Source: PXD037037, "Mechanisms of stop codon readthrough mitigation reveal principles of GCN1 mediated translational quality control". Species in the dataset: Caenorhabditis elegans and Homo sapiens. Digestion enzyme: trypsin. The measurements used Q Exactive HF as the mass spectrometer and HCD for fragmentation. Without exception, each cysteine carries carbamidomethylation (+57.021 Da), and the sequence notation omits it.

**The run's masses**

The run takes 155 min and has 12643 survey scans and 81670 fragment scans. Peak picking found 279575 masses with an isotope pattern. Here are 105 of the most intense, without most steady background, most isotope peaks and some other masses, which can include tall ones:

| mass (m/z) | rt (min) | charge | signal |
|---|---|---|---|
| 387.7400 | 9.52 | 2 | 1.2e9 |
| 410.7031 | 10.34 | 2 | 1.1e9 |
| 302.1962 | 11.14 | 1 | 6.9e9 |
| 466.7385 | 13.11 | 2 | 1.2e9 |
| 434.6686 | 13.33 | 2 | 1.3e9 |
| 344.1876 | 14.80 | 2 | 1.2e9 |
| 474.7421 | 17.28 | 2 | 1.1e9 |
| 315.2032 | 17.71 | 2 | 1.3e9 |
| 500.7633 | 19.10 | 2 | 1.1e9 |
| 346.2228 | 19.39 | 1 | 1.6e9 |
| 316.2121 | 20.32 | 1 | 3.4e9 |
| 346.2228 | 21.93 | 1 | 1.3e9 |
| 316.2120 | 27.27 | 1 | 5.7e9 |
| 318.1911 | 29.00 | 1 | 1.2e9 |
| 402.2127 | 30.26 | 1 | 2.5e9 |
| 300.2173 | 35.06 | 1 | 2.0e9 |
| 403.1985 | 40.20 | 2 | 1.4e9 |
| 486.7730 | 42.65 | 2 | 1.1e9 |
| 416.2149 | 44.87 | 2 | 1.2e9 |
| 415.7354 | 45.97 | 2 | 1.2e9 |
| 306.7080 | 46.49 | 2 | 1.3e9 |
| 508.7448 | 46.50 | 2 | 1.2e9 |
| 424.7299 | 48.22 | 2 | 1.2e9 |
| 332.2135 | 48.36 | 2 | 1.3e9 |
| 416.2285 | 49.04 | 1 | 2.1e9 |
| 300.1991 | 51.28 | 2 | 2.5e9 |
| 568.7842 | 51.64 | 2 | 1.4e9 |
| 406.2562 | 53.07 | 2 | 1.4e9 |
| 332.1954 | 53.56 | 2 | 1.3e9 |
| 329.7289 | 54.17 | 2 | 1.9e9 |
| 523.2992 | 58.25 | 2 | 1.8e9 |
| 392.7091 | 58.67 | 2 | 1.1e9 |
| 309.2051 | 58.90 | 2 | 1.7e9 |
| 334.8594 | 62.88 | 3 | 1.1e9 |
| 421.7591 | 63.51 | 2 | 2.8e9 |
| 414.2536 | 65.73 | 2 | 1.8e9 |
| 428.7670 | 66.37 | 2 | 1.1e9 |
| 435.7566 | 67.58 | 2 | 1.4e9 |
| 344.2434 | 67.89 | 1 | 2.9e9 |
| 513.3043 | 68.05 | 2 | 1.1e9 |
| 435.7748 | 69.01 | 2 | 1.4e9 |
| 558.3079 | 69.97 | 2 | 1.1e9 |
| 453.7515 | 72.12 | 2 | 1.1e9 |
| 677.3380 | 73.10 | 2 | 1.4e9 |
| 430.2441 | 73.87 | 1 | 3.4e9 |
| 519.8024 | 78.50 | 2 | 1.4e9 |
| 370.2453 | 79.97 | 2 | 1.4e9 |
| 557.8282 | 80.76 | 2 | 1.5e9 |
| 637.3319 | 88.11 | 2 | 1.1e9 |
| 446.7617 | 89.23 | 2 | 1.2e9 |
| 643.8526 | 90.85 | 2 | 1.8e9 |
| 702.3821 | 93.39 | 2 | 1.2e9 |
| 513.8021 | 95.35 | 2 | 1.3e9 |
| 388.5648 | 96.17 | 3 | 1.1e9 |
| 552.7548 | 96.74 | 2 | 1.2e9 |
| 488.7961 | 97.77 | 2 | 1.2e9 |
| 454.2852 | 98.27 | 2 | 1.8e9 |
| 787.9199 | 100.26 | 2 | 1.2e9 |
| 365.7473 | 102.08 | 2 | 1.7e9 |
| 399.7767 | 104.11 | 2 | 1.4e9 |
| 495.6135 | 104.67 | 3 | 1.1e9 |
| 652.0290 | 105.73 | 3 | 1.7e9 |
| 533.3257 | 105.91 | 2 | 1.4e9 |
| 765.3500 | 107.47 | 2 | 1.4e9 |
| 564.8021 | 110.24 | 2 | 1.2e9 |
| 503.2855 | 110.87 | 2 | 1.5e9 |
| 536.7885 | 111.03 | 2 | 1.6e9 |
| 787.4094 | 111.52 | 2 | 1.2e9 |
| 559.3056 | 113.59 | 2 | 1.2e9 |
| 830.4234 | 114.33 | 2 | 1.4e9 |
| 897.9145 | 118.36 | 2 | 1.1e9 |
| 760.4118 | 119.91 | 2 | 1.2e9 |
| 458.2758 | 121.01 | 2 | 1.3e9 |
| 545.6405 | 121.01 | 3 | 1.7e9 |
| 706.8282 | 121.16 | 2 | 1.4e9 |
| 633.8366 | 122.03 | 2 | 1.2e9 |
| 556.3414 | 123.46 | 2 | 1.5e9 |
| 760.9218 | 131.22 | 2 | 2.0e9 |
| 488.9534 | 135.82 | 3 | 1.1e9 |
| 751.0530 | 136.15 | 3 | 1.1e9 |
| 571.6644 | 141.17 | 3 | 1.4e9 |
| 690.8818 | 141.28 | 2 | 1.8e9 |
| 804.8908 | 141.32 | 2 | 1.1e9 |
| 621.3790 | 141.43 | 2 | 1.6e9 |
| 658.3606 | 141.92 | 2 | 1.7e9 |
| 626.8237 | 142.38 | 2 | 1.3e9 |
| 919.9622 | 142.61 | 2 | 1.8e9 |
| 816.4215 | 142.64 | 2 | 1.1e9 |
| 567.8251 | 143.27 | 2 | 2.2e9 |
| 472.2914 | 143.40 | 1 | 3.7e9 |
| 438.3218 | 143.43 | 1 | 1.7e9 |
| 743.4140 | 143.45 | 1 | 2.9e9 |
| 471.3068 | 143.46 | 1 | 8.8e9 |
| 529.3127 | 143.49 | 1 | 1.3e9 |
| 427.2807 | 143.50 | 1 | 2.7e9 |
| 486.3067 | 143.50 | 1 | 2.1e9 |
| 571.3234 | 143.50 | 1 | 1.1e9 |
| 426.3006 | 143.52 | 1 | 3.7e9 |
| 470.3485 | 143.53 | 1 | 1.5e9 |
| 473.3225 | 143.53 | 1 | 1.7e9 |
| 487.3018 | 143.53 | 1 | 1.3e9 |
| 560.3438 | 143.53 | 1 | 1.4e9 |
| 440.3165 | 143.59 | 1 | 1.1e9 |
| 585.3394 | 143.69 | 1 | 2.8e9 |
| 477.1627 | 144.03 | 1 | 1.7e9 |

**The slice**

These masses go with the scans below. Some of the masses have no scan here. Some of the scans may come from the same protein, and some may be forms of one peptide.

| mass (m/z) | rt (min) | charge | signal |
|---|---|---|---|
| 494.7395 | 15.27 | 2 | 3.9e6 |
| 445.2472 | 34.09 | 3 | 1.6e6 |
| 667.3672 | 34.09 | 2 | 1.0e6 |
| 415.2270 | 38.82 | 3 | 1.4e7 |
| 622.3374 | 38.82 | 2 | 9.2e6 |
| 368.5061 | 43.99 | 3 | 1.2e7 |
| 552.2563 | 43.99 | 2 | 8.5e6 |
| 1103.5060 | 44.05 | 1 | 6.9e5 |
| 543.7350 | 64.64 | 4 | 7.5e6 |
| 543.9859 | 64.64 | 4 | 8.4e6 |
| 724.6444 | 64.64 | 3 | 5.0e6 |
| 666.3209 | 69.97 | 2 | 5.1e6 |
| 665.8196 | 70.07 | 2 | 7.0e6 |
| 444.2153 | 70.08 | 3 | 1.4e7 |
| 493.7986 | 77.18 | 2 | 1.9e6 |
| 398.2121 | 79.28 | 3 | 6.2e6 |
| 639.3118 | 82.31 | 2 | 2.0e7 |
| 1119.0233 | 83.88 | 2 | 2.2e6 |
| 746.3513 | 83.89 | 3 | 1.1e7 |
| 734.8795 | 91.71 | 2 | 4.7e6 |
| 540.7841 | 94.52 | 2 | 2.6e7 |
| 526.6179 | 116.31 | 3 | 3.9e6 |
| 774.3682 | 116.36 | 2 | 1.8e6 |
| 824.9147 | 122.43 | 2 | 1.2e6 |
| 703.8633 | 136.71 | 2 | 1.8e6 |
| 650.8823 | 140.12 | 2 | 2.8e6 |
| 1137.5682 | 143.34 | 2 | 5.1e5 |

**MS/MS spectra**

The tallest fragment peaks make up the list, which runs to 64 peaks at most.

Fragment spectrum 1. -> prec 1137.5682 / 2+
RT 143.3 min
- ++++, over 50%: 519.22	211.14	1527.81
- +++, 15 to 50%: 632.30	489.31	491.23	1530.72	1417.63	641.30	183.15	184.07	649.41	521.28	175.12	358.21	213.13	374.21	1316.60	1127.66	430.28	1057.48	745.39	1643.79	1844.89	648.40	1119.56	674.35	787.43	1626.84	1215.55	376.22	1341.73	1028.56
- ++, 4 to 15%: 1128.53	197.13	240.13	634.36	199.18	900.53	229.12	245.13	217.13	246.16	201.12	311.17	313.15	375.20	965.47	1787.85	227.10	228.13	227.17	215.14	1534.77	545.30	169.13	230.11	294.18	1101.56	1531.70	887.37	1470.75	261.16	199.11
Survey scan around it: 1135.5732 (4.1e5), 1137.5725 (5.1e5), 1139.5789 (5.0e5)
Proposed sequence: unknown

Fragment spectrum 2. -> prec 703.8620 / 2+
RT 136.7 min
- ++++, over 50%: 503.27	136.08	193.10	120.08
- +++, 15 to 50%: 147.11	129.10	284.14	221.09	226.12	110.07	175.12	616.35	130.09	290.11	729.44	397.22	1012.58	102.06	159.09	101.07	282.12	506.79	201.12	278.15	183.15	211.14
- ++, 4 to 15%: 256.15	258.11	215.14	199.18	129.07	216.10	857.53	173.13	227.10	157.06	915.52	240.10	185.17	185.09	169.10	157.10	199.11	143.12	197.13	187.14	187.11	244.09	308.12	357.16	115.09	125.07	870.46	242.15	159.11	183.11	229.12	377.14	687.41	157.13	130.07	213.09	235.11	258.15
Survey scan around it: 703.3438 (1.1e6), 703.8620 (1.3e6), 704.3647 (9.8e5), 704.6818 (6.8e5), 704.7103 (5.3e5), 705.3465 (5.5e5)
Proposed sequence: GYSSPWILPQMK, 99%
Source protein: Large ribosomal subunit protein mL46 (mrpl-46, C0VXV6)
Peak annotations:
- 147.11: y1
- 278.15: y2
- 503.27: y4
- 616.35: y5
- 729.44: y6
- 915.52: y7
- 1012.58: y8
- 506.79: y8^2+
- 221.09: b2
- 308.12: b3
- 129.10: y1-H2O
- 130.09: y1-NH3
- 290.11: b3-H2O
- 377.14: b4-H2O
- 193.10: a2
- 157.10: int(SP-CO)
- 183.15: int(LP-CO)
- 185.09: int(SP)
- 211.14: int(LP)
- 226.12: int(PQ)
- 256.15: int(PW-CO)
- 284.14: int(PW)
- 357.16: int(PQM)
- 397.22: int(PWI)
- 101.07: Q immonium
- 136.08: Y immonium
- 159.09: W immonium

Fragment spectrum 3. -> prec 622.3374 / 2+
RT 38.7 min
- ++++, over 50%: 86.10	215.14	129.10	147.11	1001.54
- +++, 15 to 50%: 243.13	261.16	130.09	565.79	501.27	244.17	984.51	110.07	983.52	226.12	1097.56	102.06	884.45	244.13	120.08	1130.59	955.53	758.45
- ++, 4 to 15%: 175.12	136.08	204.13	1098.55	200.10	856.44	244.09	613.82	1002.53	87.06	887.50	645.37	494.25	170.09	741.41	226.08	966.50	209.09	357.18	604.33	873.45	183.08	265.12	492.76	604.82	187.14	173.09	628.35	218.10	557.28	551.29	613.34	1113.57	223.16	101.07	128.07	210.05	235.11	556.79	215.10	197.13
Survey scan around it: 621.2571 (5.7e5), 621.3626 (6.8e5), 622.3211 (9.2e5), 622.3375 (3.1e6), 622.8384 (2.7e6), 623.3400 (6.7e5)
Proposed sequence: LENELREVNK, 99%
Source protein: V-type proton ATPase 116 kDa subunit a 1 (unc-32, P30628)
Peak annotations:
- 147.11: y1
- 261.16: y2
- 645.37: y5
- 758.45: y6
- 887.50: y7
- 1001.54: y8
- 501.27: y8^2+
- 1130.59: y9
- 565.79: y9^2+
- 243.13: b2
- 357.18: b3
- 884.45: b7
- 983.52: b8
- 1097.56: b9
- 129.10: y1-H2O
- 130.09: y1-NH3
- 244.13: y2-NH3
- 628.35: y5-NH3
- 984.51: y8-NH3
- 492.76: y8-NH3^2+
- 1113.57: y9-NH3
- 556.79: y9-H2O^2+
- 557.28: y9-NH3^2+
- 966.50: b8-NH3
- 215.14: a2
- 955.53: a8
- 613.34: parent-H2O^2+
- 613.82: parent-NH3^2+
- 226.08: int(EN-H2O)
- 244.09: int(EN)
- 86.10: L/I immonium
- 87.06: N immonium
- 102.06: E immonium

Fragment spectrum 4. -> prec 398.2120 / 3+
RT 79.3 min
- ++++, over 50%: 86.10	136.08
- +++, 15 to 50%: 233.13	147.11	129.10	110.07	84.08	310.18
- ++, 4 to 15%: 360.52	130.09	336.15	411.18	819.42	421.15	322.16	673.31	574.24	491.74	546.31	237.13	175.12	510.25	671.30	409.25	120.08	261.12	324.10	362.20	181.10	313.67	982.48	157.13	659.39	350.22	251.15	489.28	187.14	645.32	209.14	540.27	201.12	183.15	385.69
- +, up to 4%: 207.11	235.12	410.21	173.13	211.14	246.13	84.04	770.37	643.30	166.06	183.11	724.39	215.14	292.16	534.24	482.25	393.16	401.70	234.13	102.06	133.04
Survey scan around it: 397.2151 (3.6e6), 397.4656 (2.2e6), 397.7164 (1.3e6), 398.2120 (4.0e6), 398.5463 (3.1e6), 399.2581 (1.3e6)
Proposed sequence: LPYCIHVYK, 99%
Source protein: Large ribosomal subunit protein uL14m (CELE_F45E12.5, Q20430)
Peak annotations:
- 147.11: y1
- 310.18: y2
- 409.25: y3
- 659.39: y5
- 819.42: y6
- 410.21: y6^2+
- 982.48: y7
- 491.74: y7^2+
- 540.27: y8^2+
- 360.52: y8^3+
- 211.14: b2
- 534.24: b4
- 129.10: y1-H2O
- 130.09: y1-NH3
- 292.16: y2-H2O
- 401.70: y6-NH3^2+
- 183.15: a2
- 209.14: int(HV-CO)
- 233.13: int(PY-CO)
- 237.13: int(HV)
- 251.15: int(IH)
- 261.12: int(PY)
- 324.10: int(YC)
- 350.22: int(IHV)
- 411.18: int(CIH)
- 421.15: int(PYC)
- 510.25: int(CIHV)
- 574.24: int(YCIH)
- 671.30: int(PYCIH)
- 770.37: int(PYCIHV)
- 84.08: K-NH3 immonium
- 86.10: L/I immonium
- 110.07: H immonium
- 133.04: C(cam) immonium
- 136.08: Y immonium

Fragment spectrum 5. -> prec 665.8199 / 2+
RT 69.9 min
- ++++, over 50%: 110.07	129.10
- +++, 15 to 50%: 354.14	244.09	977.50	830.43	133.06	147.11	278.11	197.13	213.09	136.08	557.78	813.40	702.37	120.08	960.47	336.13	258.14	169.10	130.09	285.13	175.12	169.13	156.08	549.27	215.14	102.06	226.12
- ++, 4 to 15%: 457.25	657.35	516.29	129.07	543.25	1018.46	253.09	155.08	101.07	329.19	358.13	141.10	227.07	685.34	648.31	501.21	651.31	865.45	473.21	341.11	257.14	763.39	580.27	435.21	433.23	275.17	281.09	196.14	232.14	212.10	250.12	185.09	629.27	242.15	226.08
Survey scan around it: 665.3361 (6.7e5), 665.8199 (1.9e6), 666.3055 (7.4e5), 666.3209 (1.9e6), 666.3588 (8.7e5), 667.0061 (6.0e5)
Proposed sequence: TDHFQWNRIN, 99%
Source protein: NADH dehydrogenase [ubiquinone] iron-sulfur protein 5 (nduf-5, Q9N3D9)
Peak annotations:
- 133.06: y1
- 516.29: y4
- 702.37: y5
- 830.43: y6
- 977.50: y7
- 557.78: y8^2+
- 354.14: b3
- 501.21: b4
- 629.27: b5
- 543.25: b8^2+
- 685.34: y5-NH3
- 813.40: y6-NH3
- 960.47: y7-NH3
- 549.27: y8-NH3^2+
- 336.13: b3-H2O
- 473.21: a4
- 101.07: Q immonium
- 110.07: H immonium
- 120.08: F immonium

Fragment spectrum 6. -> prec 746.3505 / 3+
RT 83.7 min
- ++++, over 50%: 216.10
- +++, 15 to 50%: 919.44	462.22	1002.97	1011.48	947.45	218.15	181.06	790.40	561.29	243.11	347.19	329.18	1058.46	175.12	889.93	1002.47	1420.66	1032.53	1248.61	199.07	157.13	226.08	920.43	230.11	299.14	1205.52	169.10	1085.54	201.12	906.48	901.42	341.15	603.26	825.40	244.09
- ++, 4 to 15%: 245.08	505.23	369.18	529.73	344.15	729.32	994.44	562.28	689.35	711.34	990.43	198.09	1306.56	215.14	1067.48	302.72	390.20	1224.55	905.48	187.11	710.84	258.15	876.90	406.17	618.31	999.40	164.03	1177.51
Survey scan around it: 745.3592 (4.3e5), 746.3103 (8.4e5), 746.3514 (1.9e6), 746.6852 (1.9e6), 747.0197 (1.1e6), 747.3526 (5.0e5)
Proposed sequence: SQQDEERANFLETQVDEAK, 99%
Source protein: Tropomyosin isoforms c/e (lev-11, Q27249)
Peak annotations:
- 218.15: y2
- 347.19: y3
- 462.22: y4
- 561.29: y5
- 689.35: y6
- 790.40: y7
- 919.44: y8
- 1032.53: y9
- 825.40: y14^2+
- 889.93: y15^2+
- 947.45: y16^2+
- 1011.48: y17^2+
- 216.10: b2
- 344.15: b3
- 1058.46: b9
- 529.73: b9^2+
- 1205.52: b10
- 603.26: b10^2+
- 201.12: y2-NH3
- 329.18: y3-H2O
- 901.42: y8-H2O
- 1002.47: y17-H2O^2+
- 1002.97: y17-NH3^2+
- 198.09: b2-H2O
- 199.07: b2-NH3
- 230.11: int(TQ)
- 244.09: int(QD)
- 245.08: int(DE)
- 390.20: int(FLE)

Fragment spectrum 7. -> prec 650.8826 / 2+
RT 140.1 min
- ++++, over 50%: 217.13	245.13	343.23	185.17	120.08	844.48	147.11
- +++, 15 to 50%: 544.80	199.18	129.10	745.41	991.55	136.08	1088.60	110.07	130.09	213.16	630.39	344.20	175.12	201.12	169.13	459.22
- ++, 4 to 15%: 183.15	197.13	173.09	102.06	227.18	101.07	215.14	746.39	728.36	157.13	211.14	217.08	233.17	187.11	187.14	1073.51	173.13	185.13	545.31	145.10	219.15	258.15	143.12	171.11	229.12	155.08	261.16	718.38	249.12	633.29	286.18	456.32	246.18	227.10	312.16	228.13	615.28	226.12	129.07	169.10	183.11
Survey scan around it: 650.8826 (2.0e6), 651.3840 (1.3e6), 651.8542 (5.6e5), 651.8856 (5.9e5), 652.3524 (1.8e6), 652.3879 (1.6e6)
Proposed sequence: VLPFVDSSLPVK, 99%
Source protein: LYSozyme (lys-8, Q09975)
Peak annotations:
- 147.11: y1
- 246.18: y2
- 343.23: y3
- 456.32: y4
- 630.39: y6
- 745.41: y7
- 844.48: y8
- 991.55: y9
- 1088.60: y10
- 544.80: y10^2+
- 213.16: b2
- 129.10: y1-H2O
- 130.09: y1-NH3
- 185.17: a2
- 169.13: int(PV-CO)
- 173.13: int(SL-CO)
- 183.11: int(SL-H2O)
- 183.15: int(LP-CO)
- 197.13: int(PV)
- 201.12: int(SL)
- 211.14: int(LP)
- 217.13: int(PF-CO)
- 245.13: int(PF)
- 344.20: int(PFV)
- 459.22: int(PFVD)
- 633.29: int(PFVDSS)
- 120.08: F immonium

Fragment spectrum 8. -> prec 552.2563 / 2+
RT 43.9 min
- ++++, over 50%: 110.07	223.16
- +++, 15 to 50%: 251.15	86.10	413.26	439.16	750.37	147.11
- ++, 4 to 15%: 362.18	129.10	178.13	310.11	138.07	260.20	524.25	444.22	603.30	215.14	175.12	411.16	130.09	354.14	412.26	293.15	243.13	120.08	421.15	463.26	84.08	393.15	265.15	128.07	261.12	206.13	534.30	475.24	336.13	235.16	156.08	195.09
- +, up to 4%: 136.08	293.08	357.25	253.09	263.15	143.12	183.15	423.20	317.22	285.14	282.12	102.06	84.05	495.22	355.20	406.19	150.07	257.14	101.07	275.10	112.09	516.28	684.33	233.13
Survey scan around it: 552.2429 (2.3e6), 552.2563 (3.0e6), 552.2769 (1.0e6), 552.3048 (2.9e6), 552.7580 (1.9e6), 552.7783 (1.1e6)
Relative to scan 5, the neutral mass is about 227.13 Da lighter. Shared peaks include that scan's b3. Moved by the same mass, divided by the ion's charge: scan 5's y5 to 475.24 (y3 here), y6 to 603.30 (y4 here), y7 to 750.37 (y5 here), y8^2+ to 444.22 (y6^2+ here).
Proposed sequence: TDHFQWNR, 99%
Source protein: NADH dehydrogenase [ubiquinone] iron-sulfur protein 5 (nduf-5, Q9N3D9)
Peak annotations:
- 175.12: y1
- 475.24: y3
- 603.30: y4
- 750.37: y5
- 444.22: y6^2+
- 354.14: b3
- 336.13: b3-H2O
- 84.05: Q-NH3 immonium
- 101.07: Q immonium
- 110.07: H immonium
- 112.09: R-NH3 immonium
- 120.08: F immonium

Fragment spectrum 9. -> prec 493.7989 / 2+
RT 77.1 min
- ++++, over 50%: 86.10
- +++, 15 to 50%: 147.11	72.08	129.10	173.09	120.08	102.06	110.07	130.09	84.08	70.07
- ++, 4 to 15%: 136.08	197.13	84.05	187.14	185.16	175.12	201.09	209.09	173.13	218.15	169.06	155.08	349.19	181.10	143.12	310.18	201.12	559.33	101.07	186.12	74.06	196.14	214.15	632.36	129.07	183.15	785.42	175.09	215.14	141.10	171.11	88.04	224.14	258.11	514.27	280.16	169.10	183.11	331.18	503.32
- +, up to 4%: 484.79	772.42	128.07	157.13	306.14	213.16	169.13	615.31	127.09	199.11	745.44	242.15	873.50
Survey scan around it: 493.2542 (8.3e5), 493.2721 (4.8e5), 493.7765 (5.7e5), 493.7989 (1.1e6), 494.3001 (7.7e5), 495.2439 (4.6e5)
Proposed sequence: QLIETALAK, 98%
Source protein: COP9 signalosome complex subunit 1 (csn-1, Q9GS00)
Peak annotations:
- 147.11: y1
- 218.15: y2
- 503.32: y5
- 632.36: y6
- 745.44: y7
- 242.15: b2
- 129.10: y1-H2O
- 130.09: y1-NH3
- 201.12: y2-NH3
- 224.14: b2-H2O
- 101.07: a1
- 214.15: a2
- 484.79: parent-H2O^2+
- 74.06: T immonium
- 84.05: E-H2O immonium
- 84.08: K-NH3 immonium
- 86.10: L/I immonium
- 102.06: E immonium
Looks chimeric with: AEGLTGFYK [z=2] - b2 201.09, b3 258.11, y2 310.18, y4 514.27, y5 615.31, y7 785.42

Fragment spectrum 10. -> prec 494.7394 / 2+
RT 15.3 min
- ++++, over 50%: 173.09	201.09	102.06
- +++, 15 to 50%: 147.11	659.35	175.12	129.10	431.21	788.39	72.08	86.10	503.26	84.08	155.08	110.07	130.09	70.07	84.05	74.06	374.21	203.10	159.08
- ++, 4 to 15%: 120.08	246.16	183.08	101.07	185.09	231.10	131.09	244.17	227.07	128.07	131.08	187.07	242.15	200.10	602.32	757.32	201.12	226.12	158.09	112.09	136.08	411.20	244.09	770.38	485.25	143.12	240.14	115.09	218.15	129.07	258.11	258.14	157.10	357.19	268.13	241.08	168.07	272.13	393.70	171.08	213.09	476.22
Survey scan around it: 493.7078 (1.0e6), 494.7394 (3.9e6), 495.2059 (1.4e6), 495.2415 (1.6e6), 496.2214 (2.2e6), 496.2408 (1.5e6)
Proposed sequence: AEEGVEQAR, 99%
Source protein: cysteine desulfurase (nfs-1, O61741)
Peak annotations:
- 175.12: y1
- 246.16: y2
- 374.21: y3
- 503.26: y4
- 602.32: y5
- 659.35: y6
- 788.39: y7
- 201.09: b2
- 158.09: y1-NH3
- 357.19: y3-NH3
- 485.25: y4-H2O
- 770.38: y7-H2O
- 183.08: b2-H2O
- 173.09: a2
- 72.08: V immonium
- 84.05: E-H2O immonium
- 101.07: Q immonium
- 102.06: E immonium
- 112.09: R-NH3 immonium

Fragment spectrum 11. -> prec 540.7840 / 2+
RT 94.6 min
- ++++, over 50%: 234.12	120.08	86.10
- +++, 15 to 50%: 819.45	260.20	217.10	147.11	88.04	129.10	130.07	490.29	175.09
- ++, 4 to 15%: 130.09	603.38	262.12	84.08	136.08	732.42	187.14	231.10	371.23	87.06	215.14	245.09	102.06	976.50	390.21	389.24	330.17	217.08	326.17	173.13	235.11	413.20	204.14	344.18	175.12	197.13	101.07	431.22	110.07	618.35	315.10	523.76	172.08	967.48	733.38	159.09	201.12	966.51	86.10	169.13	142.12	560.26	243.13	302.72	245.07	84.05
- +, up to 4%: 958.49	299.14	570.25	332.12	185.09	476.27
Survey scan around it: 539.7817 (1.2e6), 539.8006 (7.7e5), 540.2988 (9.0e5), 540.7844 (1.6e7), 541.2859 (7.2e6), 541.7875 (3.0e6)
Proposed sequence: NFSELTELK, 99%
Source protein: V-type proton ATPase 116 kDa subunit a 1 (unc-32, P30628)
Peak annotations:
- 147.11: y1
- 260.20: y2
- 389.24: y3
- 490.29: y4
- 603.38: y5
- 732.42: y6
- 819.45: y7
- 966.51: y8
- 262.12: b2
- 129.10: y1-H2O
- 130.09: y1-NH3
- 371.23: y3-H2O
- 245.09: b2-NH3
- 332.12: b3-NH3
- 87.06: a1
- 234.12: a2
- 187.14: int(LT-CO)
- 197.13: int(LT-H2O)
- 215.14: int(LT)
- 217.08: int(SE)
- 231.10: int(TE)
- 235.11: int(FS)
- 243.13: int(EL)
- 326.17: int(ELT-H2O)
- 330.17: int(SEL)
- 344.18: int(ELT)
- 431.22: int(SELT)
- 84.05: E-H2O immonium
- 84.08: K-NH3 immonium
- 86.10: L/I immonium
- 102.06: E immonium
- 120.08: F immonium

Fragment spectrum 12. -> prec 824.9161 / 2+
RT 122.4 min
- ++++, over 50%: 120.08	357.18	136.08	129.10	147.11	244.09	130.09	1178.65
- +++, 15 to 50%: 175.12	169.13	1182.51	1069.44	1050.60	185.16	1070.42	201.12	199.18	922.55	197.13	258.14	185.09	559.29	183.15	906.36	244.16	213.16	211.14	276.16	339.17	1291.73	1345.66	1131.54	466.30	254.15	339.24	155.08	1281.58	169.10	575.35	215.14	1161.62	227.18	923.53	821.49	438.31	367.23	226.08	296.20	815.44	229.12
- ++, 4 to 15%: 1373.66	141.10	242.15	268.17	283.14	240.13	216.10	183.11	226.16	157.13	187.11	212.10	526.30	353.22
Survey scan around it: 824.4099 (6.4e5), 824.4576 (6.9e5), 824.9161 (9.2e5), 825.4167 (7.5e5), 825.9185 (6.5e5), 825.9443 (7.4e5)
Proposed sequence: LGPVVIYGQDAECAR selected as M+1, 90%
Source protein: Large ribosomal subunit protein uL4 (rpl-4, O02056)
Peak annotations:
- 175.12: y1
- 906.36: y8
- 1069.44: y9
- 1182.51: y10
- 1281.58: y11
- 268.17: b3
- 367.23: b4
- 466.30: b5
- 339.24: a4
- 438.31: a5
- 136.08: Y immonium

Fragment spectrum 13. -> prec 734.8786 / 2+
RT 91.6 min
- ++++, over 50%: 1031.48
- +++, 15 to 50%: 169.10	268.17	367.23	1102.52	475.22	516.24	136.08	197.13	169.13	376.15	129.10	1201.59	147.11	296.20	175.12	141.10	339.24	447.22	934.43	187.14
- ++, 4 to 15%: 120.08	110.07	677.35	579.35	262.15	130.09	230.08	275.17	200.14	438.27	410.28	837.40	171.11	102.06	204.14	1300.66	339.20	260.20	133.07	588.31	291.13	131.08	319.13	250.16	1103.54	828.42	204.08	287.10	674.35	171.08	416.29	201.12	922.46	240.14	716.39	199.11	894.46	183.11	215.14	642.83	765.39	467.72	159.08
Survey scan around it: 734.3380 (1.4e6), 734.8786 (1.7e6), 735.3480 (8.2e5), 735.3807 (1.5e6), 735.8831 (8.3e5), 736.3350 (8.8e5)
Proposed sequence: APVVAPPMSEVESR, 99%
Source protein: Large ribosomal subunit protein mL46 (mrpl-46, C0VXV6)
Peak annotations:
- 175.12: y1
- 262.15: y2
- 934.43: y8
- 467.72: y8^2+
- 1031.48: y9
- 516.24: y9^2+
- 1102.52: y10
- 1201.59: y11
- 1300.66: y12
- 169.10: b2
- 268.17: b3
- 367.23: b4
- 438.27: b5
- 250.16: b3-H2O
- 141.10: a2
- 339.24: a4
- 410.28: a5
- 169.13: int(PV-CO)
- 171.11: int(VA)
- 197.13: int(PV)
- 296.20: int(PVV)
- 102.06: E immonium

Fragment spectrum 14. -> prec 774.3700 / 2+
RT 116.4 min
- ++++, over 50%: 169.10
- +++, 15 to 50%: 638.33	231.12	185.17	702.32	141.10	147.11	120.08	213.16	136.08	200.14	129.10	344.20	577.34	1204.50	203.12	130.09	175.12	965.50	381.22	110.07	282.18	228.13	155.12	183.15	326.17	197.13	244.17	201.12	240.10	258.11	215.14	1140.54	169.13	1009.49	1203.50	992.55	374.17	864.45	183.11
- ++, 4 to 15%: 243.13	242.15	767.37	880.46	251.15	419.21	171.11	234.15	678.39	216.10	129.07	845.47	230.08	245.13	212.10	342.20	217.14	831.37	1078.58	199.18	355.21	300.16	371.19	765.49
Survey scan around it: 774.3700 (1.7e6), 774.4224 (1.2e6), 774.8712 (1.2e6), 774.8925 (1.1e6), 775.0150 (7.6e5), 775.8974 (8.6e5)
Proposed sequence: VMLMELEPGEPM(+15.99)R, 90%
Source protein: Phosphotransferase (hxk-2, Q9XU15)
Peak annotations:
- 175.12: y1
- 419.21: y3
- 702.32: y6
- 831.37: y7
- 231.12: b2
- 344.20: b3
- 355.21: y3-CH4SO
- 638.33: y6-CH4SO
- 767.37: y7-CH4SO
- 1009.49: y9-CH4SO
- 1140.54: y10-CH4SO
- 203.12: a2

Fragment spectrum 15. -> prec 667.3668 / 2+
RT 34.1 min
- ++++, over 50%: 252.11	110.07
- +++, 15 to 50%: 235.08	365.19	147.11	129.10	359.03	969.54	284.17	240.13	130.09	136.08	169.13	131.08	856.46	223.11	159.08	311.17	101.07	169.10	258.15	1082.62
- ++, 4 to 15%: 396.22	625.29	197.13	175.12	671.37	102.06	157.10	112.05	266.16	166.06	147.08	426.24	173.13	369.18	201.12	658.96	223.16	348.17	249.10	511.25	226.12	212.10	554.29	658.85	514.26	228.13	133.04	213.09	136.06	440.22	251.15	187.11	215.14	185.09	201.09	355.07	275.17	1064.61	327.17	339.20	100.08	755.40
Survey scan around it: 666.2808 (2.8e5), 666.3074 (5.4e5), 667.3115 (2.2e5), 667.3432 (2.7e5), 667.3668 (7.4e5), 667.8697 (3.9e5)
Proposed sequence: NHIITLQTEHK, 99%
Source protein: cysteine desulfurase (nfs-1, O61741)
Peak annotations:
- 147.11: y1
- 284.17: y2
- 514.26: y4
- 755.40: y6
- 856.46: y7
- 969.54: y8
- 1082.62: y9
- 252.11: b2
- 365.19: b3
- 129.10: y1-H2O
- 130.09: y1-NH3
- 266.16: y2-H2O
- 625.29: y5-NH3
- 1064.61: y9-H2O
- 235.08: b2-NH3
- 348.17: b3-NH3
- 658.85: parent-NH3^2+
- 197.13: int(IT-H2O)
- 215.14: int(IT)
- 223.16: int(HI-CO)
- 251.15: int(HI)
- 101.07: Q immonium
- 102.06: E immonium
- 110.07: H immonium

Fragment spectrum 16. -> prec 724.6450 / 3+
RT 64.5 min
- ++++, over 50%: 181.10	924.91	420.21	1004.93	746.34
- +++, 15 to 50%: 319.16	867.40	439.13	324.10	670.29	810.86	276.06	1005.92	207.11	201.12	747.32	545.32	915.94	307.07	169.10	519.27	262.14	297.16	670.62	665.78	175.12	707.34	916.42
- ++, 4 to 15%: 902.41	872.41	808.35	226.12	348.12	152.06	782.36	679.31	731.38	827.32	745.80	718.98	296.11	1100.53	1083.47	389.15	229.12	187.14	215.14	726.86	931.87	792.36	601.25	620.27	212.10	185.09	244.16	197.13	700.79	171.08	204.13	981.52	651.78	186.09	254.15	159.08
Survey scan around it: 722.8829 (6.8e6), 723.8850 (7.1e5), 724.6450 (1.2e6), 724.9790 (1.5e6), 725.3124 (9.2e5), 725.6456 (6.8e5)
Proposed sequence: YCDLEHRDFQECVTGDK, 99%
Source protein: NADH dehydrogenase [ubiquinone] iron-sulfur protein 5 (nduf-5, Q9N3D9)
Peak annotations:
- 262.14: y2
- 319.16: y3
- 420.21: y4
- 519.27: y5
- 679.31: y6
- 808.35: y7
- 1083.47: y9
- 746.34: y12^2+
- 810.86: y13^2+
- 867.40: y14^2+
- 924.91: y15^2+
- 1004.93: y16^2+
- 670.29: y16^3+
- 324.10: b2
- 439.13: b3
- 827.32: b12^2+
- 296.11: a2
- 159.08: int(TG)
- 201.12: int(VT)
- 229.12: int(DL)
- 276.06: int(CD)
- 389.15: int(CDL)

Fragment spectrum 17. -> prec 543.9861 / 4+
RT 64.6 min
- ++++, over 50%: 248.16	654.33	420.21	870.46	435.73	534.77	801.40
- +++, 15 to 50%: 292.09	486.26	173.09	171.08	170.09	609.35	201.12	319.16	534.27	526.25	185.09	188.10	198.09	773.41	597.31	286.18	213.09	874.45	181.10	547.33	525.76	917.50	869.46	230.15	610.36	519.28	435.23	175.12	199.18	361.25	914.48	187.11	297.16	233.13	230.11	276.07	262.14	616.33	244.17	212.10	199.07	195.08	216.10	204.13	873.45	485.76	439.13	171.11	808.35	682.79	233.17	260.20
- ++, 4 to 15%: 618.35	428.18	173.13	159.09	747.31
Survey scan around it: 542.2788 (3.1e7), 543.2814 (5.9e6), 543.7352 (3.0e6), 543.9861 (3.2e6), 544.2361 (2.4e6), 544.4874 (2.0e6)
Proposed sequence: YCDLEHRDFQECVTGDK selected as M+1, 90%
Source protein: NADH dehydrogenase [ubiquinone] iron-sulfur protein 5 (nduf-5, Q9N3D9)
Peak annotations:
- 262.14: y2
- 319.16: y3
- 420.21: y4
- 519.28: y5
- 808.35: y7
- 439.13: b3
- 682.79: b10^2+
- 747.31: b11^2+

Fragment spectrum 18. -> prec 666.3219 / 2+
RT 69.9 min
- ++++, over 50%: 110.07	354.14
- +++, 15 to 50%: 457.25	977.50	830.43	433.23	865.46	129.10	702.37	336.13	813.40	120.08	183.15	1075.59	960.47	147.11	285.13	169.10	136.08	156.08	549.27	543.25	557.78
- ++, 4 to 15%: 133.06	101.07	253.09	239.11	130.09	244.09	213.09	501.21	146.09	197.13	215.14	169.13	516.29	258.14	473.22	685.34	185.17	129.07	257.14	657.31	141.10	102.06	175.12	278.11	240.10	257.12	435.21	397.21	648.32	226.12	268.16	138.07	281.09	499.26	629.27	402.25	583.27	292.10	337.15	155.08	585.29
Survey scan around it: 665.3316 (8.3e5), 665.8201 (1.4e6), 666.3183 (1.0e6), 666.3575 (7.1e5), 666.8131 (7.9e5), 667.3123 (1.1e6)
Proposed sequence: TDHFQWNRIN selected as M+1, 99%
Source protein: NADH dehydrogenase [ubiquinone] iron-sulfur protein 5 (nduf-5, Q9N3D9)
Peak annotations:
- 133.06: y1
- 402.25: y3
- 516.29: y4
- 702.37: y5
- 830.43: y6
- 977.50: y7
- 557.78: y8^2+
- 354.14: b3
- 501.21: b4
- 629.27: b5
- 543.25: b8^2+
- 499.26: y4-NH3
- 685.34: y5-NH3
- 813.40: y6-NH3
- 960.47: y7-NH3
- 549.27: y8-NH3^2+
- 336.13: b3-H2O
- 473.22: a4
- 657.31: parent-NH3^2+
- 253.09: int(DH)
- 257.14: int(HF-CO)
- 285.13: int(HF)
- 585.29: int(QWNR)
- 101.07: Q immonium
- 110.07: H immonium
- 120.08: F immonium

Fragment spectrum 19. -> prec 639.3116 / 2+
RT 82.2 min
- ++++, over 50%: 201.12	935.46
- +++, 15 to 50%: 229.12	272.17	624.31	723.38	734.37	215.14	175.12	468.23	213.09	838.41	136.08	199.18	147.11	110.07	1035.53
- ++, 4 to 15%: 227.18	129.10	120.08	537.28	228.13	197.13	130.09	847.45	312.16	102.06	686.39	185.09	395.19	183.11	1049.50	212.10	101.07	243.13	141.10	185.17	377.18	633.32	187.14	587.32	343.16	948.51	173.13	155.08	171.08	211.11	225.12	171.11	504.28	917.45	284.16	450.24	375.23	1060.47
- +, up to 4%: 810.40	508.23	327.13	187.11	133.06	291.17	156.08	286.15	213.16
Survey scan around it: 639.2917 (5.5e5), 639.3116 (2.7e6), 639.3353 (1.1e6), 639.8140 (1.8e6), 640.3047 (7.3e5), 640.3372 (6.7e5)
Proposed sequence: DLNPDVSSFQR, 99%
Source protein: V-type proton ATPase 116 kDa subunit a 1 (unc-32, P30628)
Peak annotations:
- 175.12: y1
- 450.24: y3
- 537.28: y4
- 624.31: y5
- 723.38: y6
- 838.41: y7
- 935.46: y8
- 468.23: y8^2+
- 1049.50: y9
- 229.12: b2
- 343.16: b3
- 286.15: y2-NH3
- 917.45: y8-H2O
- 211.11: b2-H2O
- 201.12: a2
- 185.09: int(PD-CO)
- 187.11: int(VS)
- 212.10: int(NP)
- 213.09: int(PD)
- 228.13: int(LN)
- 312.16: int(PDV)
- 327.13: int(NPD)
- 101.07: Q immonium
- 120.08: F immonium

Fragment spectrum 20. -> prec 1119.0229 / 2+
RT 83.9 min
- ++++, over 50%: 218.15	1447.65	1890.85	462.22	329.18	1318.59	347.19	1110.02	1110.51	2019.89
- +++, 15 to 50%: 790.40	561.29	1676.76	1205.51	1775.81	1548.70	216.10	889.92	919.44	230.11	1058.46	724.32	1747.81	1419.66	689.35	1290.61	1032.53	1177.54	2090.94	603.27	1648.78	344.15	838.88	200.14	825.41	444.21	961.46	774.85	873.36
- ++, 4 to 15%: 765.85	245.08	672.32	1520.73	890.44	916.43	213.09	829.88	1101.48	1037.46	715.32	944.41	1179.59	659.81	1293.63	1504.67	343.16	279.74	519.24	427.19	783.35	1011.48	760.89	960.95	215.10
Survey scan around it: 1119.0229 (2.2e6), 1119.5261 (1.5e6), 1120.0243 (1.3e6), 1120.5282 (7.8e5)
The same neutral mass as scan 6, at another charge and at about the same time. Recurring here: that scan's y5, y6, y7, y8, y9, y14^2+, y15^2+ and y17^2+.
Proposed sequence: SQQDEERANFLETQVDEAK, 99%
Source protein: Tropomyosin isoforms c/e (lev-11, Q27249)
Peak annotations:
- 218.15: y2
- 347.19: y3
- 462.22: y4
- 561.29: y5
- 689.35: y6
- 790.40: y7
- 919.44: y8
- 1032.53: y9
- 1179.59: y10
- 1293.63: y11
- 760.89: y13^2+
- 825.41: y14^2+
- 889.92: y15^2+
- 1011.48: y17^2+
- 216.10: b2
- 344.15: b3
- 873.36: b7
- 944.41: b8
- 1058.46: b9
- 1205.51: b10
- 603.27: b10^2+
- 1318.59: b11
- 659.81: b11^2+
- 1447.65: b12
- 724.32: b12^2+
- 1548.70: b13
- 774.85: b13^2+
- 1676.76: b14
- 838.88: b14^2+
- 1775.81: b15
- 1890.85: b16
- 2019.89: b17
- 2090.94: b18
- 200.14: y2-H2O
- 329.18: y3-H2O
- 444.21: y4-H2O
- 672.32: y6-NH3
- 715.32: b12-H2O^2+
- 765.85: b13-H2O^2+
- 829.88: b14-H2O^2+
- 1037.46: b18-NH3^2+
- 1290.61: a11
- 1419.66: a12
- 1110.02: parent-H2O^2+
- 1110.51: parent-NH3^2+
- 215.10: int(VD)
- 230.11: int(TQ)
- 245.08: int(DE)
- 343.16: int(QVD)

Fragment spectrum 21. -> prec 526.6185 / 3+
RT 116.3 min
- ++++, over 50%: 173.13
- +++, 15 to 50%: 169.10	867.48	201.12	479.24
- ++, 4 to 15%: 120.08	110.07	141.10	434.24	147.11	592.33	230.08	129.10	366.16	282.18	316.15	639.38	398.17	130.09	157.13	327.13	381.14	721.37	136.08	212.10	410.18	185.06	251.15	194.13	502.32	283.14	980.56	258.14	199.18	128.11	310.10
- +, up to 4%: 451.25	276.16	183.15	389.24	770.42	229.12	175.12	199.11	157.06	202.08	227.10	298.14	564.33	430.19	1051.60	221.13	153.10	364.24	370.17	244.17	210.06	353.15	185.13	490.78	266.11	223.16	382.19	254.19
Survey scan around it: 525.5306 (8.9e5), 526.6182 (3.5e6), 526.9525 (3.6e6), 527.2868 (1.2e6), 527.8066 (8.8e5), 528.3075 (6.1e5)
Proposed sequence: SLDNPAIPMHLIEK, 99%
Source protein: COP9 signalosome complex subunit 1 (csn-1, Q9GS00)
Peak annotations:
- 147.11: y1
- 276.16: y2
- 389.24: y3
- 502.32: y4
- 639.38: y5
- 770.42: y6
- 867.48: y7
- 434.24: y7^2+
- 980.56: y8
- 490.78: y8^2+
- 1051.60: y9
- 201.12: b2
- 316.15: b3
- 430.19: b4
- 129.10: y1-H2O
- 130.09: y1-NH3
- 258.14: y2-H2O
- 298.14: b3-H2O
- 173.13: a2
- 141.10: int(PA-CO)
- 157.13: int(AI-CO)
- 169.10: int(PA)
- 185.13: int(AI)
- 202.08: int(DN-CO)
- 212.10: int(NP)
- 223.16: int(HL-CO)
- 229.12: int(LD)
- 230.08: int(DN)
- 251.15: int(HL)
- 282.18: int(PAI)
- 283.14: int(NPA)
- 327.13: int(DNP)
- 364.24: int(HLI)
- 366.16: int(PMH)
- 382.19: int(MHL)
- 398.17: int(DNPA)
- 479.24: int(IPMH)
- 592.33: int(PMHLI)
- 721.37: int(PMHLIE)
- 110.07: H immonium

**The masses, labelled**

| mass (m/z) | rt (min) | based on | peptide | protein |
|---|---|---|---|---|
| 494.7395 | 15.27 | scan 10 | AEEGVEQAR | nfs-1 |
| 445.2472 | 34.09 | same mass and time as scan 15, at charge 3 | NHIITLQTEHK | nfs-1 |
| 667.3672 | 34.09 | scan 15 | NHIITLQTEHK | nfs-1 |
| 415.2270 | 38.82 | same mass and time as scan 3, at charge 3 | LENELREVNK | unc-32 |
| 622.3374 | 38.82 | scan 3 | LENELREVNK | unc-32 |
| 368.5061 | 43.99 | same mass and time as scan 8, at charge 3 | TDHFQWNR | nduf-5 |
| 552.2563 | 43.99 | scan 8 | TDHFQWNR | nduf-5 |
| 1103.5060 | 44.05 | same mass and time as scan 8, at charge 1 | TDHFQWNR | nduf-5 |
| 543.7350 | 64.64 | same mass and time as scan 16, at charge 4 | YCDLEHRDFQECVTGDK | nduf-5 |
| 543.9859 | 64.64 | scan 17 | YCDLEHRDFQECVTGDK selected as M+1 | nduf-5 |
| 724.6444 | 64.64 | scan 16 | YCDLEHRDFQECVTGDK | nduf-5 |
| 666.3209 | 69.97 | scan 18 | TDHFQWNRIN selected as M+1 | nduf-5 |
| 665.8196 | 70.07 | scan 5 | TDHFQWNRIN | nduf-5 |
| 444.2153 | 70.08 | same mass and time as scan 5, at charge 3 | TDHFQWNRIN | nduf-5 |
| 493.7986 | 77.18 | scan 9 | QLIETALAK | csn-1 |
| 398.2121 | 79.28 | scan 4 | LPYCIHVYK | Large ribosomal subunit protein uL14m (Q20430) |
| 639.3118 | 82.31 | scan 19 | DLNPDVSSFQR | unc-32 |
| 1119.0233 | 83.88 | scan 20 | SQQDEERANFLETQVDEAK | lev-11 |
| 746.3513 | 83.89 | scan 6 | SQQDEERANFLETQVDEAK | lev-11 |
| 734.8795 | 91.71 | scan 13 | APVVAPPMSEVESR | mrpl-46 |
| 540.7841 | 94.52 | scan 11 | NFSELTELK | unc-32 |
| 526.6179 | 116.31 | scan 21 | SLDNPAIPMHLIEK | csn-1 |
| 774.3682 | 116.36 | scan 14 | VMLMELEPGEPM(+15.99)R | hxk-2 |
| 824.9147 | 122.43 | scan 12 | LGPVVIYGQDAECAR selected as M+1 | rpl-4 |
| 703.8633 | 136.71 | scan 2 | GYSSPWILPQMK | mrpl-46 |
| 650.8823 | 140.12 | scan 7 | VLPFVDSSLPVK | lys-8 |
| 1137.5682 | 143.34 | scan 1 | unlabelled | - |

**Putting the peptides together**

- Scans 2 and 13: 2 peptides of Large ribosomal subunit protein mL46 (mrpl-46, C0VXV6). These scans cover residues 30-43 and 148-159 of its 265 residues.
- Scans 3, 11 and 19: 3 peptides of V-type proton ATPase 116 kDa subunit a 1 (unc-32, P30628). These scans cover residues 51-61, 116-125 and 133-141 of its 905 residues.
- Scans 5, 8, 16, 17 and 18: 3 peptides of NADH dehydrogenase [ubiquinone] iron-sulfur protein 5 (nduf-5, Q9N3D9). These scans cover residues 59-75 and 112-121 of its 121 residues.
- Scans 9 and 21: 2 peptides of COP9 signalosome complex subunit 1 (csn-1, Q9GS00). These scans cover residues 50-63 and 309-317 of its 601 residues.
- Scans 10 and 15: 2 peptides of cysteine desulfurase (nfs-1, O61741). These scans cover residues 53-61 and 102-112 of its 412 residues.